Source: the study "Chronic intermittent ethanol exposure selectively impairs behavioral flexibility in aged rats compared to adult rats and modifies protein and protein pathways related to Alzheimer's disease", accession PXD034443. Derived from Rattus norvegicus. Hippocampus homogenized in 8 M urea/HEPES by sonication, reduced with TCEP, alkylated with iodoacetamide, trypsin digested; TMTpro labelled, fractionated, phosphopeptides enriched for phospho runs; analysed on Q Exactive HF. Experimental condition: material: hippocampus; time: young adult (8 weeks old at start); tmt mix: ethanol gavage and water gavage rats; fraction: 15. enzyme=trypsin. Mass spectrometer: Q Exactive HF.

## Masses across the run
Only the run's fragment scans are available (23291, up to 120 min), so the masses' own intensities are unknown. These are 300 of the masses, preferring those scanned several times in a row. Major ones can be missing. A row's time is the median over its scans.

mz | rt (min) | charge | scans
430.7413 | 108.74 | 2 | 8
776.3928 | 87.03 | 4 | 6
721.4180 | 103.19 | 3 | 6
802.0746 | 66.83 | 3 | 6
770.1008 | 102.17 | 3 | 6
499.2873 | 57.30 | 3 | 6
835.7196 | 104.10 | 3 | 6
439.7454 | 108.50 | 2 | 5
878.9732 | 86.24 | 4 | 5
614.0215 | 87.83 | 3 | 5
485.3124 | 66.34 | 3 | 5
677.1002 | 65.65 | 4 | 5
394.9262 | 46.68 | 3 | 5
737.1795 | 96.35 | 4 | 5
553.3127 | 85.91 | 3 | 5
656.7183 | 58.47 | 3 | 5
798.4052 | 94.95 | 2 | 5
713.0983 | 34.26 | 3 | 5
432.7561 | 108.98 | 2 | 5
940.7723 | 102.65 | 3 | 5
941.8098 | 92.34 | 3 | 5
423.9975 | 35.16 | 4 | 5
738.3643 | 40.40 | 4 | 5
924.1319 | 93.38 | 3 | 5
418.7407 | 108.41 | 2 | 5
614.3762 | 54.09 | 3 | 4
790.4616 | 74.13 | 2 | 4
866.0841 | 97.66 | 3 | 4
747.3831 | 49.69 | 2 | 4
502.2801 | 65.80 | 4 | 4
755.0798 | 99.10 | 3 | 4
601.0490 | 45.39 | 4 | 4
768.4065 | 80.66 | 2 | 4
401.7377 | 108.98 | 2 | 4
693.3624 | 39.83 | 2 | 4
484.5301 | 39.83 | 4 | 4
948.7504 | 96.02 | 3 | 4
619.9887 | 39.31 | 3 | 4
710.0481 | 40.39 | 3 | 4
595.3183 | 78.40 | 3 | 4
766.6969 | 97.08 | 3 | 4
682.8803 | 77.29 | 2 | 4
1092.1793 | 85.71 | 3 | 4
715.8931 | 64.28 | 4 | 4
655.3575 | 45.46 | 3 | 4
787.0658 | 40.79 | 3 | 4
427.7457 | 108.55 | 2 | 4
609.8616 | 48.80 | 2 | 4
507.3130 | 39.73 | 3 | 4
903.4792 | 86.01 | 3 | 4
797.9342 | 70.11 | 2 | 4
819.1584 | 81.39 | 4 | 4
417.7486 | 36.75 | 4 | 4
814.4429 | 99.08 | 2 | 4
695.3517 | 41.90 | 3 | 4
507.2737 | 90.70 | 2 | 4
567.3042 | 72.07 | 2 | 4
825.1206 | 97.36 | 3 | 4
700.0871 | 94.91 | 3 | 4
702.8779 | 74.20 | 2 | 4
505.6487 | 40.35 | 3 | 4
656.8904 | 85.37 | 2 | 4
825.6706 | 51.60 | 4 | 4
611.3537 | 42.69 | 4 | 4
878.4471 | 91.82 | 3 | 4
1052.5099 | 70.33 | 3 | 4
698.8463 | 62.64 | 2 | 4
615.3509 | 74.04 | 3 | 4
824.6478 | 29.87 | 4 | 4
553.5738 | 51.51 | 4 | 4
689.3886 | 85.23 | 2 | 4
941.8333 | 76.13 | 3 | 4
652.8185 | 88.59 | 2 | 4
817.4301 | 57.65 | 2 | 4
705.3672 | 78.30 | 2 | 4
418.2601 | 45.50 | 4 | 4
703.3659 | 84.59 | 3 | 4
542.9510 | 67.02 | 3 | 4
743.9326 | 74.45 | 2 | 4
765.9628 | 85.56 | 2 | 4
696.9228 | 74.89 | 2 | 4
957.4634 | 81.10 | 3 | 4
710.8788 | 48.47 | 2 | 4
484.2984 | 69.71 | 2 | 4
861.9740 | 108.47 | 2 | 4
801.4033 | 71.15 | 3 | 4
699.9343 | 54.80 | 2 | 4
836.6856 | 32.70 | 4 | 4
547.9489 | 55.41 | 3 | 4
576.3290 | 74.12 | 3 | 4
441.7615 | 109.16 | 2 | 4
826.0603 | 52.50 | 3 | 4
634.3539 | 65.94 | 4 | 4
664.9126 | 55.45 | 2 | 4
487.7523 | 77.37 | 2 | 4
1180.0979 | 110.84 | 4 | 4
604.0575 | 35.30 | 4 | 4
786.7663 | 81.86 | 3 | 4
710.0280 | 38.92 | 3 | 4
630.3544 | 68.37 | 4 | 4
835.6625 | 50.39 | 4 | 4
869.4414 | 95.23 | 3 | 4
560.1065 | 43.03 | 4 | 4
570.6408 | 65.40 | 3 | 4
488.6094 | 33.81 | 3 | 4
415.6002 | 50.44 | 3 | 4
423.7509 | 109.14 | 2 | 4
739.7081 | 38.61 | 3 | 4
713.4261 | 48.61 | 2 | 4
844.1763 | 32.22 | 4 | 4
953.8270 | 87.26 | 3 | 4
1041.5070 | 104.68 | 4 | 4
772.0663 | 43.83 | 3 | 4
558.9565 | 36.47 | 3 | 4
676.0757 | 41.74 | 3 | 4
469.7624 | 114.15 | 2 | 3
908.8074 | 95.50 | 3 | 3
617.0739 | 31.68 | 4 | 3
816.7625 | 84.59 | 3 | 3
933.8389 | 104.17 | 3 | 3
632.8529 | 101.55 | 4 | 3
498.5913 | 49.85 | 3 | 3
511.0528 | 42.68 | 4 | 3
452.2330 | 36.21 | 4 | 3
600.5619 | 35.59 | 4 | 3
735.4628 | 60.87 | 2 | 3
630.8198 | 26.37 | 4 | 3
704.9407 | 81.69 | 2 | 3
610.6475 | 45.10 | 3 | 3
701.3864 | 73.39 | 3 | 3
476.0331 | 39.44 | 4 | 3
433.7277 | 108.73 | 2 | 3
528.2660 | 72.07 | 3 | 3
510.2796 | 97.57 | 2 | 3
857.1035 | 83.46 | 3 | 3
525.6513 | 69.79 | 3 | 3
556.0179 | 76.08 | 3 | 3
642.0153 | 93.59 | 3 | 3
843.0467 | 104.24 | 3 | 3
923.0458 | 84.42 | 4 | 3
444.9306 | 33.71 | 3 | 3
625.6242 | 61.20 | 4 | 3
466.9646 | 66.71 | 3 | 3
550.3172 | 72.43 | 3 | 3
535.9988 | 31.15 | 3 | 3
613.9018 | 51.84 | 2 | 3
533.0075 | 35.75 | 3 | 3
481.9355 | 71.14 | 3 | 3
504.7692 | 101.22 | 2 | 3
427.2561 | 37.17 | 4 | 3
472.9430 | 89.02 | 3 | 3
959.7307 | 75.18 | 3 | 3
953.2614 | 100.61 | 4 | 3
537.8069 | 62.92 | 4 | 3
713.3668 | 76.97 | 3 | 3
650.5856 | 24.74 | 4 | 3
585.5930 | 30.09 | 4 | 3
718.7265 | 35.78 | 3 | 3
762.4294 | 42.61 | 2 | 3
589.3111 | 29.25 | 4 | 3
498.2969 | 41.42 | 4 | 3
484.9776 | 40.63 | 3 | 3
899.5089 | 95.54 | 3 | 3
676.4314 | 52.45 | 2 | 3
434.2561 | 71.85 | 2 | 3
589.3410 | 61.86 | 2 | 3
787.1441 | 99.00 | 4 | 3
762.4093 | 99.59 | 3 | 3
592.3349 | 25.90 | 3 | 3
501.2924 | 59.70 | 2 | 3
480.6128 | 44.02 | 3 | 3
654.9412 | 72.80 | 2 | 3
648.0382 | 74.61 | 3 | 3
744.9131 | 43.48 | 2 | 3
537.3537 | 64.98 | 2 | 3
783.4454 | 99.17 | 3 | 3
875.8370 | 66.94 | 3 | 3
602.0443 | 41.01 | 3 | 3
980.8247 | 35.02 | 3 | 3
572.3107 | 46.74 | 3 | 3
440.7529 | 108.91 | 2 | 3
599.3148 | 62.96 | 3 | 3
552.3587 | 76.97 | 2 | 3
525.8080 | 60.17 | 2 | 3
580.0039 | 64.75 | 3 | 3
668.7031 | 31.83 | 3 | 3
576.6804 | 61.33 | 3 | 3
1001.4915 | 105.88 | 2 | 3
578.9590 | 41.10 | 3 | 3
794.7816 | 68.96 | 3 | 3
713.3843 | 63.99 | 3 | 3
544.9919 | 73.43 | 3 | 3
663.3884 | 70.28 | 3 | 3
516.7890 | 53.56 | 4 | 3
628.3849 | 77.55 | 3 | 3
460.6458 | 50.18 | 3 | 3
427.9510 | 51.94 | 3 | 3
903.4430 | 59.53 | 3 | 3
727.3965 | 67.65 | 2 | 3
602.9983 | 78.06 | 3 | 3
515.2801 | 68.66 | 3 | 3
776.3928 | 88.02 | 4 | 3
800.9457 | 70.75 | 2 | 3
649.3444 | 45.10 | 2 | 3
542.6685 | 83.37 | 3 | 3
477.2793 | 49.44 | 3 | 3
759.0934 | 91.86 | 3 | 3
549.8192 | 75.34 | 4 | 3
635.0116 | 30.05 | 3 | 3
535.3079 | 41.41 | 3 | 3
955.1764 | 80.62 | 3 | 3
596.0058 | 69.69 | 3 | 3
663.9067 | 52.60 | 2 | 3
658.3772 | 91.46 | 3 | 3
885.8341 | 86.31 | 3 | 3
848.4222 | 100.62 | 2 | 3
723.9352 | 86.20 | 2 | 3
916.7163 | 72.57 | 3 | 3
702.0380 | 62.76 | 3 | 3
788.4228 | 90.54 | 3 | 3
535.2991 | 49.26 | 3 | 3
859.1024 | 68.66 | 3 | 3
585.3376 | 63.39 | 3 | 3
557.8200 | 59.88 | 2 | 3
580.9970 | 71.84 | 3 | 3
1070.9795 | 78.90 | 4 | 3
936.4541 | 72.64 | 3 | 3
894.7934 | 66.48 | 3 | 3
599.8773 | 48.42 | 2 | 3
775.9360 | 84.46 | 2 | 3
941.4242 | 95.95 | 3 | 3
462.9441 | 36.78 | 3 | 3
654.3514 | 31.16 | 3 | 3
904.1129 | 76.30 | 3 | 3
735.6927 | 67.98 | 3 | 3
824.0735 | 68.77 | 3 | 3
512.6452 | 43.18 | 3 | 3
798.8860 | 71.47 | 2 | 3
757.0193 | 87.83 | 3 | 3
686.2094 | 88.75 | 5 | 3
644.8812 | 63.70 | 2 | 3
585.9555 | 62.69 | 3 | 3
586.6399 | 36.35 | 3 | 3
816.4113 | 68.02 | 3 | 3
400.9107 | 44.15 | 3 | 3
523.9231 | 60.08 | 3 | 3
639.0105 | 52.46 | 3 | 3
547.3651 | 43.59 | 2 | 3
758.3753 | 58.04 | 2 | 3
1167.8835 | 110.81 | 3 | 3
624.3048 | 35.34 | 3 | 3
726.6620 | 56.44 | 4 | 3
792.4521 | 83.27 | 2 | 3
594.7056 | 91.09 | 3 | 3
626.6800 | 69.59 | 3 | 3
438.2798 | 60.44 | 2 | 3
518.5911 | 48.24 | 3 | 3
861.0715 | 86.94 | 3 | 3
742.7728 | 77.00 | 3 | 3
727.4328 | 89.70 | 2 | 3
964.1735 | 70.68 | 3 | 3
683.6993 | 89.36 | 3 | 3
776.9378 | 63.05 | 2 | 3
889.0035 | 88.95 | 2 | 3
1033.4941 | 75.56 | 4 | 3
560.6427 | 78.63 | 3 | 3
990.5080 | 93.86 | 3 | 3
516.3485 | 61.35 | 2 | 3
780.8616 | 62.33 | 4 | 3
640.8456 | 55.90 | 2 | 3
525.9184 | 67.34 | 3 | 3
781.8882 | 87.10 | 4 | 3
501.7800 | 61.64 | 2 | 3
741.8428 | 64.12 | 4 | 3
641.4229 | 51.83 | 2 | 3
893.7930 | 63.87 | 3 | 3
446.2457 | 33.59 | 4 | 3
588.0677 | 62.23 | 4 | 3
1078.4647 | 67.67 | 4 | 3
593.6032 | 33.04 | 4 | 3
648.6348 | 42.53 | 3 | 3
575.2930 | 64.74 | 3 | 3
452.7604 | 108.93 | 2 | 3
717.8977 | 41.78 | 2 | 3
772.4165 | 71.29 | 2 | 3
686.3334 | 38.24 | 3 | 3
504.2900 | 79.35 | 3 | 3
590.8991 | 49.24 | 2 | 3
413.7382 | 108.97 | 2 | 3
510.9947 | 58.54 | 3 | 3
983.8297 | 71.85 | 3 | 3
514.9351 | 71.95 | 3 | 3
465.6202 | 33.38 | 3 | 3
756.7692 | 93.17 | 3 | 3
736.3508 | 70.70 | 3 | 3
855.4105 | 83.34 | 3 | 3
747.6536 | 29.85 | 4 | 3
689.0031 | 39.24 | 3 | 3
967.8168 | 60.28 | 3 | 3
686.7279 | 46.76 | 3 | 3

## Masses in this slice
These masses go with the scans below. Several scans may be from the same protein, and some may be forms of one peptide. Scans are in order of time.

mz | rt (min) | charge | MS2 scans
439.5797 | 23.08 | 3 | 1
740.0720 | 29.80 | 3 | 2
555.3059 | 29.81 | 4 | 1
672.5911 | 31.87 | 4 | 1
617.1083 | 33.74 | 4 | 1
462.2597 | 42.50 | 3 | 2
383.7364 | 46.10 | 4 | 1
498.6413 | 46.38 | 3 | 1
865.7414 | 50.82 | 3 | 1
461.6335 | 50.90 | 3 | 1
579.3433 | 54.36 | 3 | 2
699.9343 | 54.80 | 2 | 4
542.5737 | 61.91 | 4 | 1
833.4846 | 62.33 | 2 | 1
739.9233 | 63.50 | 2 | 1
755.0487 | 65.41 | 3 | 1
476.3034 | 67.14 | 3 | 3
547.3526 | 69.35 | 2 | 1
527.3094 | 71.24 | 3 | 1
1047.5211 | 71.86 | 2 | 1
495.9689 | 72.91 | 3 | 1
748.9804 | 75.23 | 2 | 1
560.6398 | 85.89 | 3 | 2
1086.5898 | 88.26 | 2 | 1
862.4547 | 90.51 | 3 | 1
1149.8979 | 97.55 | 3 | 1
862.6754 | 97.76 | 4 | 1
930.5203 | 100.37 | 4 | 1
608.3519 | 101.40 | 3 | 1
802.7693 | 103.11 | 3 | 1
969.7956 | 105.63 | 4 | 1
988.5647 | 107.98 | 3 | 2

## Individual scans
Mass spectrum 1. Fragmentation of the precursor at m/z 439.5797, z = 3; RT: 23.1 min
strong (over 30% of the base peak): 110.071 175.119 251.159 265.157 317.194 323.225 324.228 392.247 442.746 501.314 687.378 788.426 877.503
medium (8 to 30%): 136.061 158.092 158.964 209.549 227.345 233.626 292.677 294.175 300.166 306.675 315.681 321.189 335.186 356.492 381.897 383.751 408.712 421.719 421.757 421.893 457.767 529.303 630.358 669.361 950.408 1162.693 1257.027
Assignments: 110.071: imm H, 158.092: y1-NH3, 175.119: y1, 251.159: y5 2+, 265.157: b2 2+, 300.166: y3-NH3, 306.675: b3-H2O 2+, 315.681: b3 2+, 317.194: y3, 335.186: b4-H2O 2+, 392.247: b1, 408.712: b5 2+, 501.314: y5, 529.303: b2, 630.358: b3, 669.361: b4-H2O, 687.378: b4, 788.426: y8
Match: [TMTpro]-SHTGEAIAAR
How sure: 99%

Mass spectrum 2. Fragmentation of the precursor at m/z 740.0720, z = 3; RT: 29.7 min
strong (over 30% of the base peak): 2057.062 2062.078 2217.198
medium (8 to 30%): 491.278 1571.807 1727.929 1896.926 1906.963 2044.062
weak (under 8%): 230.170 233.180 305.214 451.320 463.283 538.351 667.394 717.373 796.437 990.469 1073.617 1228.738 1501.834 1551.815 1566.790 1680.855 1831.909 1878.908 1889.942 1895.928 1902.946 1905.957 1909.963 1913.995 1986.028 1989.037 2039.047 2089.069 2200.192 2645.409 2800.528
Assignments: 305.214: whole tag, 451.320: y1, 463.283: a2, 491.278: b2, 538.351: y2, 667.394: y3, 717.373: b4, 796.437: y4, 990.469: b7, 1228.738: y5, 1501.834: y8, 1551.815: b9, 1680.855: b10, 1727.929: y10
Match: [TMTpro]-GEPESGEK[TMTpro]EESK[TMTpro]
How sure: 90%

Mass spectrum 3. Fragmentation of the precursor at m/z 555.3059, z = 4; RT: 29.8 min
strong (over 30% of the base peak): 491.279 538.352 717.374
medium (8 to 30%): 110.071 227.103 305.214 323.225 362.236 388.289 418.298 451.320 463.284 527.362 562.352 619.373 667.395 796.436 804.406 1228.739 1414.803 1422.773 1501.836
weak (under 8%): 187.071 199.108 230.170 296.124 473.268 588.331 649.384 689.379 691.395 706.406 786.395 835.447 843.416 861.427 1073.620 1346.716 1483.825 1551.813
The same neutral mass as scan 2, at another charge and at about the same time. The peaks in common include that scan's b4, b9, y1, y2, y3, y4, y5 and y8.
Assignments: 187.071: int(GE), 199.108: int(EP-CO), 227.103: int(EP), 305.214: whole tag, 362.236: b1, 451.320: y1, 463.284: a2, 473.268: b2-H2O, 491.279: b2, 538.352: y2, 562.352: int(EK[TMTpro]), 588.331: b3, 619.373: int(GEK[TMTpro]), 649.384: y3-H2O, 667.395: y3, 689.379: a4, 691.395: int(EK[TMTpro]E), 706.406: int(SGEK[TMTpro]), 717.374: b4, 786.395: b5-H2O, 796.436: y4, 804.406: b5, 843.416: b6-H2O, 861.427: b6, 1228.739: y5, 1414.803: y7, 1422.773: b8, 1483.825: y8-H2O, 1501.836: y8, 1551.813: b9
Match: [TMTpro]-GEPESGEK[TMTpro]EESK[TMTpro]
How sure: 99%

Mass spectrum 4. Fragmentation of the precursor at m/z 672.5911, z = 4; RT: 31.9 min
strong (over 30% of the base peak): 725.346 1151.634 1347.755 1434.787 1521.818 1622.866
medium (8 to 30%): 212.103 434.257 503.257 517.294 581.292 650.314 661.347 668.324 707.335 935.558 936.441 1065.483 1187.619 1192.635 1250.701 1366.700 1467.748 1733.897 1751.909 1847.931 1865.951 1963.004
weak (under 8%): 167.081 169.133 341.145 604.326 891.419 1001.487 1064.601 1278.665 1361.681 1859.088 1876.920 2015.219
Assignments: 212.103: int(PN), 341.145: int(PNE), 434.257: b1, 503.257: y5, 517.294: b2-CH4SO, 581.292: b2, 604.326: b3-CH4SO, 650.314: b3-H2O, 661.347: b4-CH4SO, 668.324: b3, 707.335: b4-H2O, 725.346: b4, 935.558: y6, 936.441: b6, 1001.487: b7-CH4SO, 1064.601: y7, 1065.483: b7, 1151.634: y8, 1250.701: y9, 1347.755: y10, 1434.787: y11, 1521.818: y12, 1622.866: y13, 1733.897: y14-H2O, 1751.909: y14, 1847.931: y15-H2O, 1865.951: y15, 1963.004: y16
Match: [TMTpro]-EM[Oxidation]SGPNETSSPVSEK[TMTpro]PSGSR
How sure: 99%

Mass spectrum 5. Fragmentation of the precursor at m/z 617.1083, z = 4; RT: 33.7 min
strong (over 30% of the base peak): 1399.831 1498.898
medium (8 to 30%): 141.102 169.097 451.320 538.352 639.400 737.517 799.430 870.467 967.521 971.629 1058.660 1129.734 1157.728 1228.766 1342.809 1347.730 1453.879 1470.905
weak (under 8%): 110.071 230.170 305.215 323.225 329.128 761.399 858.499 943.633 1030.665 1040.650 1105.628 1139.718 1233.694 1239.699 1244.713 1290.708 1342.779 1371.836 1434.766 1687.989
Assignments: 110.071: imm H, 141.102: int(PA-CO), 169.097: int(PA), 305.215: whole tag, 329.128: int(PAC[Carbamidomethyl]), 451.320: y1, 538.352: y2, 639.400: y3, 737.517: b1, 799.430: y4, 870.467: y5, 943.633: a3, 967.521: y6, 971.629: b3, 1030.665: a4, 1040.650: b4-H2O, 1058.660: b4, 1129.734: a5, 1139.718: b5-H2O, 1157.728: b5, 1228.766: b6, 1342.809: b7, 1371.836: a8, 1399.831: b8, 1470.905: a9, 1498.898: b9
Match: [TMTpro]-K[TMTpro]PHSVANGVPAC[Carbamidomethyl]TSK[TMTpro]
How sure: 99%

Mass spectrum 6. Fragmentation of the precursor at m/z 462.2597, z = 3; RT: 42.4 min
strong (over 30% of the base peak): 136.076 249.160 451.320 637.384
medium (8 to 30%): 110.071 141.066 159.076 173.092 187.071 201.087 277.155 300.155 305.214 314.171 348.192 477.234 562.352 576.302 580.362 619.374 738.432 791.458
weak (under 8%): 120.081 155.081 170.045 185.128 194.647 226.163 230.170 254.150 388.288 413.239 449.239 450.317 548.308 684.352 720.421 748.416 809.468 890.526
Assignments: 136.076: imm Y, 141.066: int(TG-H2O), 155.081: int(AT-H2O), 159.076: int(TG), 173.092: int(AT), 185.128: int(LA), 187.071: int(GE), 201.087: int(AE), 226.163: y1 2+, 249.160: a2, 277.155: b2, 300.155: int(AEV), 305.214: whole tag, 314.171: int(LAE), 348.192: b3, 413.239: int(LAEV), 449.239: a4, 451.320: y1, 477.234: b4, 548.308: a5, 562.352: y2-H2O, 576.302: b5, 580.362: y2, 619.374: y3-H2O, 637.384: y3, 720.421: y4-H2O, 738.432: y4, 791.458: y5-H2O, 809.468: y5, 890.526: y6-H2O
Match: YLAEVATGEK[TMTpro]
How sure: 99%

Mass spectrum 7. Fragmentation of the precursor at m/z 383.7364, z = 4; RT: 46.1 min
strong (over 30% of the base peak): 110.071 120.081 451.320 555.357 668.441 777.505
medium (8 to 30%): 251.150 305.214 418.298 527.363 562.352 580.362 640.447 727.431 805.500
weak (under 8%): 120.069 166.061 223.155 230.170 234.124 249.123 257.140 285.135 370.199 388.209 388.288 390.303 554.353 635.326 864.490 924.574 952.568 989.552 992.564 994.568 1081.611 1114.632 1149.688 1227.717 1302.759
Assignments: 110.071: imm H, 120.081: imm F, 223.155: int(HL-CO), 251.150: int(HL), 257.140: int(HF-CO), 285.135: int(HF), 305.214: whole tag, 388.209: int(HLH), 390.303: a1, 418.298: b1, 451.320: y1, 527.363: a2, 555.357: b2, 562.352: y2-H2O, 580.362: y2, 640.447: a3, 668.441: b3, 727.431: y3, 777.505: a4, 805.500: b4, 864.490: y4, 924.574: a5, 952.568: b5, 1081.611: b6, 1114.632: y6
Match: [TMTpro]-LHLHFEK[TMTpro]
How sure: 99%

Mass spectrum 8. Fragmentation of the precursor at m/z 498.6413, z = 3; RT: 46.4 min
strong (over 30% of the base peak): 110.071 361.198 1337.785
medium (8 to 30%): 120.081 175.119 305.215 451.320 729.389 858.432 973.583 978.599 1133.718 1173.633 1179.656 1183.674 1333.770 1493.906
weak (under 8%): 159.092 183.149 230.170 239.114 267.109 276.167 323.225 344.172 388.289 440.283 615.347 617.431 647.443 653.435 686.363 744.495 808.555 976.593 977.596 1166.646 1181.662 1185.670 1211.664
Assignments: 159.092: imm W, 175.119: y1, 305.215: whole tag, 344.172: y2-NH3, 361.198: y2, 686.363: y5, 808.555: b2, 1133.718: b5, 1493.906: prec
Match: [TMTpro]-AK[TMTpro]PLDWR
How sure: 95%

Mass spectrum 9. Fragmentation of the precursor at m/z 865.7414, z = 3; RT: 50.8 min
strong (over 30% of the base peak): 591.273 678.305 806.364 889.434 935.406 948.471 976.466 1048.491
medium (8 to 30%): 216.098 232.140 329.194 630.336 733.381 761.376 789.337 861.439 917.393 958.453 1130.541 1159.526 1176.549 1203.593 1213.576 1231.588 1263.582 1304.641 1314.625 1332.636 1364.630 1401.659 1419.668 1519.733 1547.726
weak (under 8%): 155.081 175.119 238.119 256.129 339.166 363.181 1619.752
Assignments: 155.081: b2-H2O, 175.119: y1, 216.098: int(QS), 232.140: y2, 238.119: int(PGT-H2O), 256.129: int(PGT), 329.194: b3, 363.181: y3, 591.273: y5, 630.336: b6, 678.305: y6, 733.381: a7, 761.376: b7, 789.337: y7-NH3, 806.364: y7, 861.439: a8, 889.434: b8, 917.393: y8-H2O, 935.406: y8, 948.471: a9, 958.453: b9-H2O, 976.466: b9, 1048.491: y9, 1130.541: b11, 1159.526: y10-NH3, 1176.549: y10, 1203.593: a12, 1213.576: b12-H2O, 1231.588: b12, 1263.582: y11, 1304.641: a13, 1314.625: b13-H2O, 1332.636: b13, 1364.630: y12, 1401.659: b14-H2O, 1419.668: b14, 1519.733: a15, 1547.726: b15, 1619.752: y15
Match: TARPFGMQSPGTTSQIEQSPMMGR
How sure: 99%

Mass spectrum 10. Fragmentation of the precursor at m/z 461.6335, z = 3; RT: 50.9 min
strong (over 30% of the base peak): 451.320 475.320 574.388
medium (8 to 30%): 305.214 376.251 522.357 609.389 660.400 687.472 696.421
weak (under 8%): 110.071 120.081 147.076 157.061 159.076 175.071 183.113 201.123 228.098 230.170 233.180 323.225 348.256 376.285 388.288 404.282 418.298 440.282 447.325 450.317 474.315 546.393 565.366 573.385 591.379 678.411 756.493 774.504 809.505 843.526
Assignments: 147.076: int(SS-CO), 157.061: int(SS-H2O), 159.076: int(SA), 175.071: int(SS), 183.113: int(IS-H2O), 201.123: int(IS), 305.214: whole tag, 348.256: a1, 376.251: b1, 447.325: a2, 451.320: y1, 475.320: b2, 522.357: y2, 546.393: a3, 574.388: b3, 591.379: y3-H2O, 609.389: y3, 678.411: y4-H2O, 687.472: b4, 696.421: y4, 756.493: b5-H2O, 774.504: b5, 809.505: y5, 843.526: b6-H2O
Match: [TMTpro]-AVVISSAK[TMTpro]
How sure: 99%

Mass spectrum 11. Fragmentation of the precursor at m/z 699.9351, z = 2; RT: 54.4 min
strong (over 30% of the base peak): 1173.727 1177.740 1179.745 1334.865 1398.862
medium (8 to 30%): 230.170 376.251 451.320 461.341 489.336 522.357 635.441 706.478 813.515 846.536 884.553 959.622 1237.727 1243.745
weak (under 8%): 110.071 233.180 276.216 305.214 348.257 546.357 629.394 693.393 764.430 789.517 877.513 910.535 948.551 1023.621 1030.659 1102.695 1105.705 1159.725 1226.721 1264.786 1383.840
Assignments: 305.214: whole tag, 348.257: a1, 376.251: b1, 451.320: y1, 461.341: a2, 489.336: b2, 522.357: y2, 546.357: b3, 629.394: b4-CH4SO, 635.441: y3, 693.393: b4, 706.478: y4, 764.430: b5, 789.517: y5-CH4SO, 813.515: b6-CH4SO, 846.536: y6-CH4SO, 877.513: b6, 884.553: b7-CH4SO, 910.535: y6, 948.551: b7, 959.622: y7-CH4SO, 1023.621: y7, 1398.862: prec
Match: [TMTpro]-AIGM[Oxidation]ALAK[TMTpro]
How sure: 99%

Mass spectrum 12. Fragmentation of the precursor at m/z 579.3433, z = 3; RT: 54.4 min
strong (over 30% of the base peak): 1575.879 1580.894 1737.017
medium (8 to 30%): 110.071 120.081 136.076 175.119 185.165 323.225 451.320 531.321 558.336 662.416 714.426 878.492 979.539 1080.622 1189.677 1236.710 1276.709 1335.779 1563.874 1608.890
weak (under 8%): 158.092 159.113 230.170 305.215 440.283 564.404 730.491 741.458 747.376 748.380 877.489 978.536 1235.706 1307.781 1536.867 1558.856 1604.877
Assignments: 136.076: imm Y, 158.092: y1-NH3, 175.119: y1, 305.215: whole tag, 531.321: b2-NH3, 558.336: y5, 714.426: y7, 741.458: b4-NH3, 877.489: y8, 978.536: y9, 1235.706: b9
Match: [TMTpro]-RSPLTYGVGVLNR
How sure: 99%

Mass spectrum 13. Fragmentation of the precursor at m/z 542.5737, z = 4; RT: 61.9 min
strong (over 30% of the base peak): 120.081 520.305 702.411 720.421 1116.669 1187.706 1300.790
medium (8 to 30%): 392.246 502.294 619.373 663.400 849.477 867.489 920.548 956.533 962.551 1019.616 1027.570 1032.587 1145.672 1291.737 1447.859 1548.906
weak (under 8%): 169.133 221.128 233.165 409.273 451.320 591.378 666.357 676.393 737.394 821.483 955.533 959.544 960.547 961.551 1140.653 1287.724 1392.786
Assignments: 120.081: imm F, 392.246: b1, 451.320: y1, 502.294: b2-H2O, 520.305: b2, 591.378: a3, 619.373: b3, 663.400: y3, 666.357: int(PVTRPD), 702.411: b4-H2O, 720.421: b4, 849.477: b5-H2O, 867.489: b5, 920.548: y5, 1019.616: y6, 1116.669: y7, 1187.706: y8, 1300.790: y9, 1447.859: y10, 1548.906: y11
Match: [TMTpro]-SQVTFLAPVTRPDK[TMTpro]
How sure: 99%

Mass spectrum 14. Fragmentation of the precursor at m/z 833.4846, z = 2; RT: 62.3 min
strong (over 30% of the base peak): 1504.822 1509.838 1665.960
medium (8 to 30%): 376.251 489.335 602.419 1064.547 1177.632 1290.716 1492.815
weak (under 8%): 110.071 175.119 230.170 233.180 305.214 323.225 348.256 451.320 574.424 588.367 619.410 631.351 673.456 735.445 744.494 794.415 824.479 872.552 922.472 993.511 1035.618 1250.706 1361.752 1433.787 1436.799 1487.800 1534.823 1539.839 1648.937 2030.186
Assignments: 175.119: y1, 305.214: whole tag, 348.256: a1, 376.251: b1, 489.335: b2, 574.424: a3, 602.419: b3, 631.351: y6, 673.456: b4, 744.494: b5, 794.415: y7, 824.479: prec-H2O 2+, 872.552: b6, 922.472: y8, 993.511: y9, 1035.618: b7, 1064.547: y10, 1177.632: y11, 1250.706: b10, 1290.716: y12, 1665.960: prec
Match: [TMTpro]-ALIAAQYSGAQIR
How sure: 99%

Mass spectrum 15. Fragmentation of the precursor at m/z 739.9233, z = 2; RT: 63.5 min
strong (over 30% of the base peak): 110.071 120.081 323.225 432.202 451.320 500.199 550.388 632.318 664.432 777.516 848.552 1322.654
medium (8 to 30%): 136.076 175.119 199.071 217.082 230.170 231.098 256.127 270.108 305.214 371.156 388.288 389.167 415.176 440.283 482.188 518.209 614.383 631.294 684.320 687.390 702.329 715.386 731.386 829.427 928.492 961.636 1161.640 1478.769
Assignments: 199.071: b2-H2O, 217.082: b2, 231.098: int(TE), 270.108: b3-H2O, 305.214: whole tag, 371.156: b4-H2O, 389.167: b4, 451.320: y1, 500.199: b5-H2O, 518.209: b5, 550.388: y2, 631.294: b6, 664.432: y3, 684.320: b7-H2O, 702.329: b7, 777.516: y4, 848.552: y5, 961.636: y6
Match: DTATEIAINVK[TMTpro]
How sure: 99%

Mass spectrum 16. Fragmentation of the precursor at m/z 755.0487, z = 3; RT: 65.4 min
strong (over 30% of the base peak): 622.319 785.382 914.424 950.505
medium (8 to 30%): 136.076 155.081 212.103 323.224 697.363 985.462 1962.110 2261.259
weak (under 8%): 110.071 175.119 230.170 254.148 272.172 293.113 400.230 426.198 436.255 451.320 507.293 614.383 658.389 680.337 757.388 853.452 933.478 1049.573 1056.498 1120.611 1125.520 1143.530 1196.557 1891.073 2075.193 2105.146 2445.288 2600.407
Assignments: 136.076: imm Y, 155.081: int(PG), 175.119: y1, 254.148: int(VPG), 272.172: y2, 293.113: int(YE), 400.230: y3, 426.198: int(PAEQ), 436.255: b1, 507.293: b2, 622.319: b3, 680.337: y6-NH3, 697.363: y6, 757.388: a4, 785.382: b4, 853.452: y8, 914.424: b5, 933.478: y9-NH3, 950.505: y9, 985.462: b6, 1049.573: y10, 1056.498: b7, 1120.611: y11, 1125.520: b8-H2O, 1143.530: b8, 1196.557: b9-H2O
Match: [TMTpro]-MADYEAASAVPGVPAEQPR
How sure: 99%

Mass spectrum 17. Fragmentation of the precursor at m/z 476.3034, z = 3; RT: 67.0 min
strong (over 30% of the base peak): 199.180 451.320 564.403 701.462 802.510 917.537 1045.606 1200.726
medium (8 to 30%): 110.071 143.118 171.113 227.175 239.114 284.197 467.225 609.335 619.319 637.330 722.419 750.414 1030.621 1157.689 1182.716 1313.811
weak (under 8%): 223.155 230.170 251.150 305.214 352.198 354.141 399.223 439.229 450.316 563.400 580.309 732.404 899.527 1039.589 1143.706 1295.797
Assignments: 110.071: imm H, 143.118: int(LG-CO), 171.113: int(LG), 199.180: a2, 223.155: int(HL-CO), 227.175: b2, 239.114: int(TH), 251.150: int(HL), 284.197: b3, 305.214: whole tag, 352.198: int(THL), 354.141: int(DTH), 399.223: int(GLLD), 451.320: y1, 467.225: int(LDTH), 564.403: y2, 701.462: y3, 802.510: y4, 899.527: y5-H2O, 917.537: y5, 1030.621: y6, 1143.706: y7, 1182.716: y8-H2O, 1200.726: y8, 1295.797: y9-H2O, 1313.811: y9
Match: ILGLLDTHLK[TMTpro]
How sure: 99%

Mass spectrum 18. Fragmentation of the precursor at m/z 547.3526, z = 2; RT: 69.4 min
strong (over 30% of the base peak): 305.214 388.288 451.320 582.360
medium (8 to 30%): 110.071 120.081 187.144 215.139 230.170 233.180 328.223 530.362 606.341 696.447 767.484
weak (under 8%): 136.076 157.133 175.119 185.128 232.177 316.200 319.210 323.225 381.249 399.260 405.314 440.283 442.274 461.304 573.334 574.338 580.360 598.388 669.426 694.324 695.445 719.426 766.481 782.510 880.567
Assignments: 157.133: int(LA-CO), 185.128: int(LA), 187.144: a2, 215.139: b2, 305.214: whole tag, 328.223: b3, 381.249: b4-H2O, 399.260: b4, 440.283: y5 2+, 451.320: y1, 582.360: y2, 695.445: y3, 766.481: y4
Match: TILALMK[TMTpro]
How sure: 98%

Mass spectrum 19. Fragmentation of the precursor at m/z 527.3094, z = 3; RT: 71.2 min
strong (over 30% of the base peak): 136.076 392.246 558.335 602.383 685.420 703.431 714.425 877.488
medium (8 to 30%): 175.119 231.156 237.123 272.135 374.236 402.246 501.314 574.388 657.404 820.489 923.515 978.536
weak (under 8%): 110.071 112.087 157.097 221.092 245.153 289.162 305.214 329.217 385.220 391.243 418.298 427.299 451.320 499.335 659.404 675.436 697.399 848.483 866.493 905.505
Compared with scan 12, the neutral mass is about 156.10 Da lighter. Shared peaks include that scan's y1, y5, y7, y8 and y9.
Assignments: 112.087: imm R-NH3, 136.076: imm Y, 157.097: int(GV), 175.119: y1, 221.092: int(YG), 272.135: y2-NH3, 289.162: y2, 305.214: whole tag, 385.220: y3-NH3, 392.246: b1, 402.246: y3, 501.314: y4, 558.335: y5, 574.388: a3, 602.383: b3, 657.404: y6, 675.436: a4, 685.420: b4-H2O, 697.399: y7-NH3, 703.431: b4, 714.425: y7, 848.483: b5-H2O, 866.493: b5, 877.488: y8, 905.505: b6-H2O, 923.515: b6, 978.536: y9
Match: [TMTpro]-SPLTYGVGVLNR
How sure: 99%

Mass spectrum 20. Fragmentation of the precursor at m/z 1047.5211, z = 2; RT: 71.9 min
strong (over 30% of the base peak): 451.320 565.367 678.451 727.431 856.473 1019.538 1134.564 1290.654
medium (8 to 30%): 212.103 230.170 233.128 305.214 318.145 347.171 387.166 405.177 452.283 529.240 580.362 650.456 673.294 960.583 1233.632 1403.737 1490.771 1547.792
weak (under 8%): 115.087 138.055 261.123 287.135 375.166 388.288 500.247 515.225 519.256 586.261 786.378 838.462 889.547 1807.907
Assignments: 212.103: b3-H2O, 233.128: int(PY-CO), 261.123: int(PY), 287.135: b4, 305.214: whole tag, 318.145: int(GPY), 375.166: int(GGPY), 405.177: int(PYGS), 451.320: y1, 529.240: b6-H2O, 580.362: y2, 586.261: b7-H2O, 673.294: b8-H2O, 727.431: y3, 786.378: b9-H2O, 838.462: y4-H2O, 856.473: y4, 1019.538: y5, 1134.564: y6, 1233.632: y7, 1290.654: y8, 1403.737: y9, 1490.771: y10, 1547.792: y11, 1807.907: y13
Match: ATGGPYGSLGVDYEFEK[TMTpro]
How sure: 99%

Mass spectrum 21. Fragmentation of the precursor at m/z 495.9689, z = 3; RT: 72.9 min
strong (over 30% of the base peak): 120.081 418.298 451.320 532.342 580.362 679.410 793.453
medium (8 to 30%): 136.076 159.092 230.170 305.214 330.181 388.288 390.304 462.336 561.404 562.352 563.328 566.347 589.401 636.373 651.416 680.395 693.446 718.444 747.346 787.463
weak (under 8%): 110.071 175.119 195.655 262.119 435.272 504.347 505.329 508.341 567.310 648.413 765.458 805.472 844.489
Assignments: 120.081: imm F, 262.119: int(NF), 305.214: whole tag, 390.304: a1, 418.298: b1, 451.320: y1, 504.347: a2, 532.342: b2, 562.352: y2-H2O, 580.362: y2, 651.416: a3, 679.410: b3, 693.446: y3, 765.458: a4, 793.453: b4
Match: [TMTpro]-LNFNLEK[TMTpro]
How sure: 99%

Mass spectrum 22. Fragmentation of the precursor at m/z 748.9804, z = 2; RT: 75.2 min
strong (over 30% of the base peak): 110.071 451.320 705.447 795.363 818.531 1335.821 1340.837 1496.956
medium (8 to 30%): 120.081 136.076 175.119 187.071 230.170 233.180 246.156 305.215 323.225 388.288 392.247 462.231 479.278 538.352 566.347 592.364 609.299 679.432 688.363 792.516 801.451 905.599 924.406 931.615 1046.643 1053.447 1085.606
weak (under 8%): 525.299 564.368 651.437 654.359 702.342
Assignments: 305.215: whole tag, 392.247: b1, 451.320: y1, 479.278: b2, 564.368: a3, 566.347: y2, 592.364: b3, 679.432: y3, 705.447: b4, 792.516: y4, 818.531: b5, 905.599: y5, 931.615: b6, 1046.643: b7, 1496.956: prec
Match: [TMTpro]-SSILLIDK[TMTpro]
How sure: 99%

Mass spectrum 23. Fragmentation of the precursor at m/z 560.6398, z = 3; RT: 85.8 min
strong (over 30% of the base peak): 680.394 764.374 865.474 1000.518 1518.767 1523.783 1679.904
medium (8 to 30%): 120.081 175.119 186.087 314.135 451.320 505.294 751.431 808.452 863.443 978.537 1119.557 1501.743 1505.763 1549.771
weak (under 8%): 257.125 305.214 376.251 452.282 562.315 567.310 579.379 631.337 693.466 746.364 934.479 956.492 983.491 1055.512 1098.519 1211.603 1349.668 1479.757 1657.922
Assignments: 120.081: imm F, 175.119: y1, 305.214: whole tag, 452.282: b1, 978.537: y8, 1000.518: b6-H2O, 1098.519: y9-NH3, 1211.603: y10-NH3, 1679.904: prec
Match: [TMTpro]-FIDTSQFILNR and a sodium ion in place of a proton (+21.982 Da), position not fixed by the fragments
How sure: 40%

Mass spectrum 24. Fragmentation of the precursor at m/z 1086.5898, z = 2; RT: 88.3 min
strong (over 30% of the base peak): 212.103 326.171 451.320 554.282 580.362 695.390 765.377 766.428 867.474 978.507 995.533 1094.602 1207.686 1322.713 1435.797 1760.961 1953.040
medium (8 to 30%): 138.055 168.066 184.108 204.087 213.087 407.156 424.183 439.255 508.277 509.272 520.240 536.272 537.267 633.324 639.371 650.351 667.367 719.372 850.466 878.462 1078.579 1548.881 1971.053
Assignments: 184.108: int(PN-CO), 212.103: int(PN), 213.087: int(PD), 326.171: int(PDL), 424.183: int(PNPD), 439.255: int(PDLL), 451.320: y1, 509.272: b5, 537.267: int(PNPDL), 554.282: int(PDLLD), 580.362: y2, 650.351: int(PNPDLL), 667.367: int(PDLLDL), 695.390: y3, 719.372: b7-H2O, 766.428: y4, 850.466: b8, 867.474: y5, 978.507: y6-NH3, 995.533: y6, 1078.579: b10, 1094.602: y7, 1207.686: y8, 1322.713: y9, 1435.797: y10, 1548.881: y11, 1760.961: y13
Match: VTPNPDLLDLVQTADEK[TMTpro]
How sure: 99%

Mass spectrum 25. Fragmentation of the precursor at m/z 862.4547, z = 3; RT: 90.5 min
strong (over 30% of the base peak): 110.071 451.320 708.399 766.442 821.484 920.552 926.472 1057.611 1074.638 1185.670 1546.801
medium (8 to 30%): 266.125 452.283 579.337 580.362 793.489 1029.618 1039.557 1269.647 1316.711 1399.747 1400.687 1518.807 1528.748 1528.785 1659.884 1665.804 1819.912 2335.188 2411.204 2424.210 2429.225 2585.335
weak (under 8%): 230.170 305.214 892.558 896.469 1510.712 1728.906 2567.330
Assignments: 110.071: imm H, 266.125: int(HQ), 305.214: whole tag, 451.320: y1, 452.283: b1, 580.362: y2, 708.399: b3, 766.442: y3, 793.489: a4, 821.484: b4, 892.558: a5, 920.552: b5, 926.472: y4, 1029.618: a6, 1039.557: y5, 1057.611: b6, 1185.670: b7, 1269.647: y7, 1316.711: b8, 1399.747: b9-H2O, 1400.687: y8, 1518.807: a10, 1528.748: y9, 1528.785: b10-H2O, 1546.801: b10, 1659.884: b11, 1665.804: y10, 1819.912: b12, 2585.335: prec
Match: [TMTpro]-FQQLVHQMTELC[Carbamidomethyl]WEK[TMTpro]
How sure: 99%

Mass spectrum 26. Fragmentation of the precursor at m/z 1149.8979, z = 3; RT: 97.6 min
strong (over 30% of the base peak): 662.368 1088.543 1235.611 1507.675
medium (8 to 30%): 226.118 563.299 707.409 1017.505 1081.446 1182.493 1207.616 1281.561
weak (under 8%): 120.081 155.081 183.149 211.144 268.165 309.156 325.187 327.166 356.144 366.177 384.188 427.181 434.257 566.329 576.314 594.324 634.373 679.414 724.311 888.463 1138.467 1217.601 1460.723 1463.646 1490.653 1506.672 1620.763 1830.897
Assignments: 120.081: imm F, 155.081: int(PG), 183.149: int(PL-CO), 211.144: int(PL), 226.118: int(PQ), 268.165: int(GPL), 325.187: int(PQV), 327.166: int(PGAT), 356.144: int(PEE), 384.188: int(PGATG), 427.181: y7 2+, 434.257: b1, 563.299: b2, 634.373: a3, 662.368: b3, 724.311: y6, 888.463: b5, 1017.505: b6, 1081.446: y9, 1088.543: b7, 1182.493: y10, 1207.616: a8, 1217.601: b8-H2O, 1235.611: b8, 1281.561: y11, 1460.723: b11, 1506.672: y13
Match: [TMTpro]-EEVPEEAFPGATGPLLPQVTPMEASEMMR
How sure: 99%

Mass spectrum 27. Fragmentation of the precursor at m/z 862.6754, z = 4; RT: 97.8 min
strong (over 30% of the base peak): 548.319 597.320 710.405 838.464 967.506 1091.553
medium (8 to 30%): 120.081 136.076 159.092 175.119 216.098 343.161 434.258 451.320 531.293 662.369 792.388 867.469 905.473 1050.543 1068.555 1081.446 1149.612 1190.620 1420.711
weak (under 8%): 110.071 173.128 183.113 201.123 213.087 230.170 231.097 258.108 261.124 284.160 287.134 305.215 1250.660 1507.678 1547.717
The same neutral mass as scan 26, at another charge and at about the same time. Recurring here: that scan's b1, b3 and y9.
Assignments: 120.081: imm F, 175.119: y1, 305.215: whole tag, 434.258: b1, 662.369: b3, 1081.446: y9
Match: [TMTpro]-EEVPEEAFPGATGPLLPQVTPMEASEMMR
How sure: 60%

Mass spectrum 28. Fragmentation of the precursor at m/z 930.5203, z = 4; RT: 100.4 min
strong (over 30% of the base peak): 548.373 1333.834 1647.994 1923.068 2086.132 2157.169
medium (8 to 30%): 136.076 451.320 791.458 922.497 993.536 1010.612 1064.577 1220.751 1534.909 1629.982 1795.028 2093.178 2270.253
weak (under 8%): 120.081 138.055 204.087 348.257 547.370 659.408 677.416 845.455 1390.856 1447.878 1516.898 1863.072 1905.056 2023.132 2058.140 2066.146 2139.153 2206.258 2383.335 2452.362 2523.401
Assignments: 136.076: imm Y, 451.320: y1, 548.373: y2, 659.408: y3-H2O, 677.416: y3, 791.458: y4, 922.497: y5, 993.536: y6, 1010.612: b4, 1064.577: y7, 1220.751: b6, 1333.834: b7, 1390.856: b8, 1447.878: b9, 1516.898: b10-H2O, 1534.909: b10, 1629.982: b11-H2O, 1647.994: b11, 1795.028: b12, 2023.132: b14-CH4SO
Match: [TMTpro]-SGEK[TMTpro]PLLGGSLM[Oxidation]EYAILSAIAAMNEPK[TMTpro]
How sure: 99%

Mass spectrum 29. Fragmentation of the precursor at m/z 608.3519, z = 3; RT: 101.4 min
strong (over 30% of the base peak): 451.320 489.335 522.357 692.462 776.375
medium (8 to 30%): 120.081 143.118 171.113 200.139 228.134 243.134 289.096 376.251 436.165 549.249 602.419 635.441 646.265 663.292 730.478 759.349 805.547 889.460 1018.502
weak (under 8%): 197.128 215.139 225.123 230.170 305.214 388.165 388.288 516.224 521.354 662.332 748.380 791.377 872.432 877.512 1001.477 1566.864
Assignments: 120.081: imm F, 143.118: int(IG-CO), 171.113: int(IG), 200.139: a2, 215.139: int(IE-CO), 225.123: int(IE-H2O), 228.134: b2, 243.134: int(IE), 289.096: int(C[Carbamidomethyl]Q), 305.214: whole tag, 388.165: b3, 436.165: int(C[Carbamidomethyl]QF), 451.320: y1, 516.224: b4, 522.357: y2, 549.249: int(IC[Carbamidomethyl]QF), 635.441: y3, 646.265: b5-NH3, 663.292: b5, 692.462: y4, 748.380: a6, 759.349: b6-NH3, 776.375: b6, 805.547: y5, 872.432: b7-NH3, 889.460: b7, 1001.477: b8-NH3, 1018.502: b8
Match: NIC[Carbamidomethyl]QFLIEIGLAK[TMTpro]
How sure: 99%

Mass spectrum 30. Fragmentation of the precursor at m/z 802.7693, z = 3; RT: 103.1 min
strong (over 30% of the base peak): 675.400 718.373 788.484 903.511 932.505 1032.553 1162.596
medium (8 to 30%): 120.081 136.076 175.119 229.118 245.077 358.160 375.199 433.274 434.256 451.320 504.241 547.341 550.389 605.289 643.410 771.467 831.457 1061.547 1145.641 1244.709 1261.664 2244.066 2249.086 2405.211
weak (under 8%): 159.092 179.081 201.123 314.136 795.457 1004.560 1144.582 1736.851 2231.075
Assignments: 175.119: y1, 201.123: int(VT), 229.118: int(ID), 245.077: int(DE), 358.160: int(IDE), 375.199: y3, 434.256: b1, 504.241: y4, 547.341: b2, 605.289: y5, 675.400: b3, 718.373: y6, 788.484: b4, 831.457: y7, 903.511: b5, 932.505: y8, 1004.560: a6, 1032.553: b6, 1061.547: y9, 1144.582: y10-H2O, 1145.641: b7, 1162.596: y10, 1244.709: b8, 1261.664: y11
Match: [TMTpro]-EIQIDEIVTETLLTEAER
How sure: 99%

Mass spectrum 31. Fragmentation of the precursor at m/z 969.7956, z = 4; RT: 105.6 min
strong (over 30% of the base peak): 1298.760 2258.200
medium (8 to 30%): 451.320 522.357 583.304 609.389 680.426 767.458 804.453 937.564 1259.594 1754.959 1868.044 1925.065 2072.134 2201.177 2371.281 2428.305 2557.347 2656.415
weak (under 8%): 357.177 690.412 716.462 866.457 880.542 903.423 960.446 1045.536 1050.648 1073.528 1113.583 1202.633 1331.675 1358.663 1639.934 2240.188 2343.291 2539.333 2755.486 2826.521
Assignments: 357.177: int(EGIG), 451.320: y1, 522.357: y2, 583.304: b2, 609.389: y3, 680.426: y4, 716.462: int(PSVK[TMTpro]), 767.458: y5, 866.457: b5, 880.542: y6, 937.564: y7, 1050.648: y8, 1298.760: b6, 1639.934: b9, 1754.959: b10, 1868.044: b11, 1925.065: b12, 2072.134: b13, 2201.177: b14, 2240.188: b15-H2O, 2258.200: b15, 2343.291: a16, 2371.281: b16, 2428.305: b17, 2539.333: b18-H2O, 2557.347: b18, 2656.415: b19, 2755.486: b20, 2826.521: b21
Match: [TMTpro]-YDPSVK[TMTpro]PPFDIGFEGIGEVVALGLSASAK[TMTpro]
How sure: 99%

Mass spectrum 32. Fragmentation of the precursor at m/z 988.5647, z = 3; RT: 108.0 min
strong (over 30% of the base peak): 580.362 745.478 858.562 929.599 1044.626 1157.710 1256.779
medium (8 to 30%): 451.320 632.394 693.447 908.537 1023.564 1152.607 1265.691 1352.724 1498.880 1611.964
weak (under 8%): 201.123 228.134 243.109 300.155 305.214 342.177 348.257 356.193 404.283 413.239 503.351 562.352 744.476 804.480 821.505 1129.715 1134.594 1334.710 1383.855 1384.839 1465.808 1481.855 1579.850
Assignments: 201.123: int(IS), 228.134: int(VQ), 243.109: int(QN), 300.155: int(LAD), 305.214: whole tag, 342.177: int(VQN), 356.193: int(QNI), 404.283: b1, 413.239: int(LLAD), 451.320: y1, 503.351: b2, 562.352: y2-H2O, 580.362: y2, 632.394: b3, 693.447: y3, 745.478: b4, 804.480: y4-NH3, 821.505: y4, 858.562: b5, 908.537: y5, 929.599: b6, 1023.564: y6, 1044.626: b7, 1129.715: a8, 1134.594: y7-H2O, 1152.607: y7, 1157.710: b8, 1256.779: b9, 1265.691: y8, 1334.710: y9-H2O, 1352.724: y9, 1384.839: b10, 1465.808: y10, 1481.855: b11-NH3, 1498.880: b11, 1579.850: y11, 1611.964: b12
Match: [TMTpro]-VVELLADIVQNISLEDSQIEK[TMTpro]
How sure: 99%

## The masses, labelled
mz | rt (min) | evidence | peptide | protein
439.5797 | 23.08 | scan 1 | [TMTpro]-SHTGEAIAAR | Bcl2l13
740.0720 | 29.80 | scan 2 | [TMTpro]-GEPESGEK[TMTpro]EESK[TMTpro] | Hp1bp3
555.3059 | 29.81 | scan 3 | [TMTpro]-GEPESGEK[TMTpro]EESK[TMTpro] | Hp1bp3
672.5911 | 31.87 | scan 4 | [TMTpro]-EM[Oxidation]SGPNETSSPVSEK[TMTpro]PSGSR | Srcin1
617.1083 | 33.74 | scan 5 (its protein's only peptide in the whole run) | [TMTpro]-K[TMTpro]PHSVANGVPAC[Carbamidomethyl]TSK[TMTpro] | Ssx2ip (rests on one peptide)
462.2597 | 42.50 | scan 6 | YLAEVATGEK[TMTpro] | Ywhag
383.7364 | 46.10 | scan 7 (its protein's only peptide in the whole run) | [TMTpro]-LHLHFEK[TMTpro] | Sez6 (rests on one peptide)
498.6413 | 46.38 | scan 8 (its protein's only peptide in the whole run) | [TMTpro]-AK[TMTpro]PLDWR | Tsen34 (rests on one peptide)
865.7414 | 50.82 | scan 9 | TARPFGMQSPGTTSQIEQSPMMGR | Synpo
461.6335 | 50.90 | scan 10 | [TMTpro]-AVVISSAK[TMTpro] | Dgkh
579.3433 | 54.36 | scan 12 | [TMTpro]-RSPLTYGVGVLNR | Hspa12a
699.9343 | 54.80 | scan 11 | [TMTpro]-AIGM[Oxidation]ALAK[TMTpro] | Auh
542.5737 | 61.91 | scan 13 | [TMTpro]-SQVTFLAPVTRPDK[TMTpro] | Fahd2a
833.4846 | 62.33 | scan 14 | [TMTpro]-ALIAAQYSGAQIR | Eef1g
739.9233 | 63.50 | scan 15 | DTATEIAINVK[TMTpro] | Dgkh
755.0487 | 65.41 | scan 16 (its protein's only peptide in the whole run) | [TMTpro]-MADYEAASAVPGVPAEQPR | Timm10b (rests on one peptide)
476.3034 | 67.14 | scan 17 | ILGLLDTHLK[TMTpro] | Eef1g
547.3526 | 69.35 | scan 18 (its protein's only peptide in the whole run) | TILALMK[TMTpro] | Anxa11 (rests on one peptide)
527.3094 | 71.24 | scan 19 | [TMTpro]-SPLTYGVGVLNR | Hspa12a
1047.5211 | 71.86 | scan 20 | ATGGPYGSLGVDYEFEK[TMTpro] | Hspa12a
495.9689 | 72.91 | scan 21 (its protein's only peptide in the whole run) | [TMTpro]-LNFNLEK[TMTpro] | Mcur1 (rests on one peptide)
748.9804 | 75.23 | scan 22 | [TMTpro]-SSILLIDK[TMTpro] | Synpo
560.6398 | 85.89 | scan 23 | [TMTpro]-FIDTSQFILNR plus a sodium ion in place of a proton (+21.982 Da), site not determined (only a guess) | Timm8a, if the peptide is right
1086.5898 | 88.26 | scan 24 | VTPNPDLLDLVQTADEK[TMTpro] | Synpo
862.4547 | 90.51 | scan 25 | [TMTpro]-FQQLVHQMTELC[Carbamidomethyl]WEK[TMTpro] | Timm8a
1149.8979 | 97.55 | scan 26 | [TMTpro]-EEVPEEAFPGATGPLLPQVTPMEASEMMR | Bcl2l13
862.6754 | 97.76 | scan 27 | [TMTpro]-EEVPEEAFPGATGPLLPQVTPMEASEMMR (uncertain) | Bcl2l13, if the peptide is right
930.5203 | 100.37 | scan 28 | [TMTpro]-SGEK[TMTpro]PLLGGSLM[Oxidation]EYAILSAIAAMNEPK[TMTpro] | Hp1bp3
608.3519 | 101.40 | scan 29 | NIC[Carbamidomethyl]QFLIEIGLAK[TMTpro] | Eif1
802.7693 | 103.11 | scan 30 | [TMTpro]-EIQIDEIVTETLLTEAER | Pgs1
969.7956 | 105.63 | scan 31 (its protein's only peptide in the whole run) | [TMTpro]-YDPSVK[TMTpro]PPFDIGFEGIGEVVALGLSASAK[TMTpro] | Ptgr3 (rests on one peptide)
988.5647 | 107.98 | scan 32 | [TMTpro]-VVELLADIVQNISLEDSQIEK[TMTpro] | Uqcrc1

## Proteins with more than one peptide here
- Scans 1 and 26: 2 peptides of Bcl2-like 13 (Bcl2l13, A0A8I6ABQ2). These scans cover residues 313-341 and 387-396 of its 444 residues. Scan 27 may belong here too.
- Scans 2, 3 and 28: 2 peptides of Heterochromatin protein 1-binding protein 3 (Hp1bp3, Q6P747). These scans cover residues 98-109 and 329-355 of its 553 residues.
- Scans 9, 22 and 24: 3 peptides of Synaptopodin (Synpo, Q9Z327). These scans cover residues 385-392, 472-495 and 622-638 of its 931 residues.
- Scans 10 and 15: 2 peptides of Diacylglycerol kinase (Dgkh, D3ZSZ6). These scans cover residues 697-704 and 1230-1240 of its 1404 residues.
- Scans 12, 19 and 20: 3 peptides of Heat shock 70 kDa protein 12A (Hspa12a, A0A8I6A691). These scans cover residues 357-373 and 548-560 of its 691 residues.
- Scans 14 and 17: 2 peptides of Elongation factor 1-gamma (Eef1g, Q68FR6). These scans cover residues 18-30 and 138-147 of its 437 residues.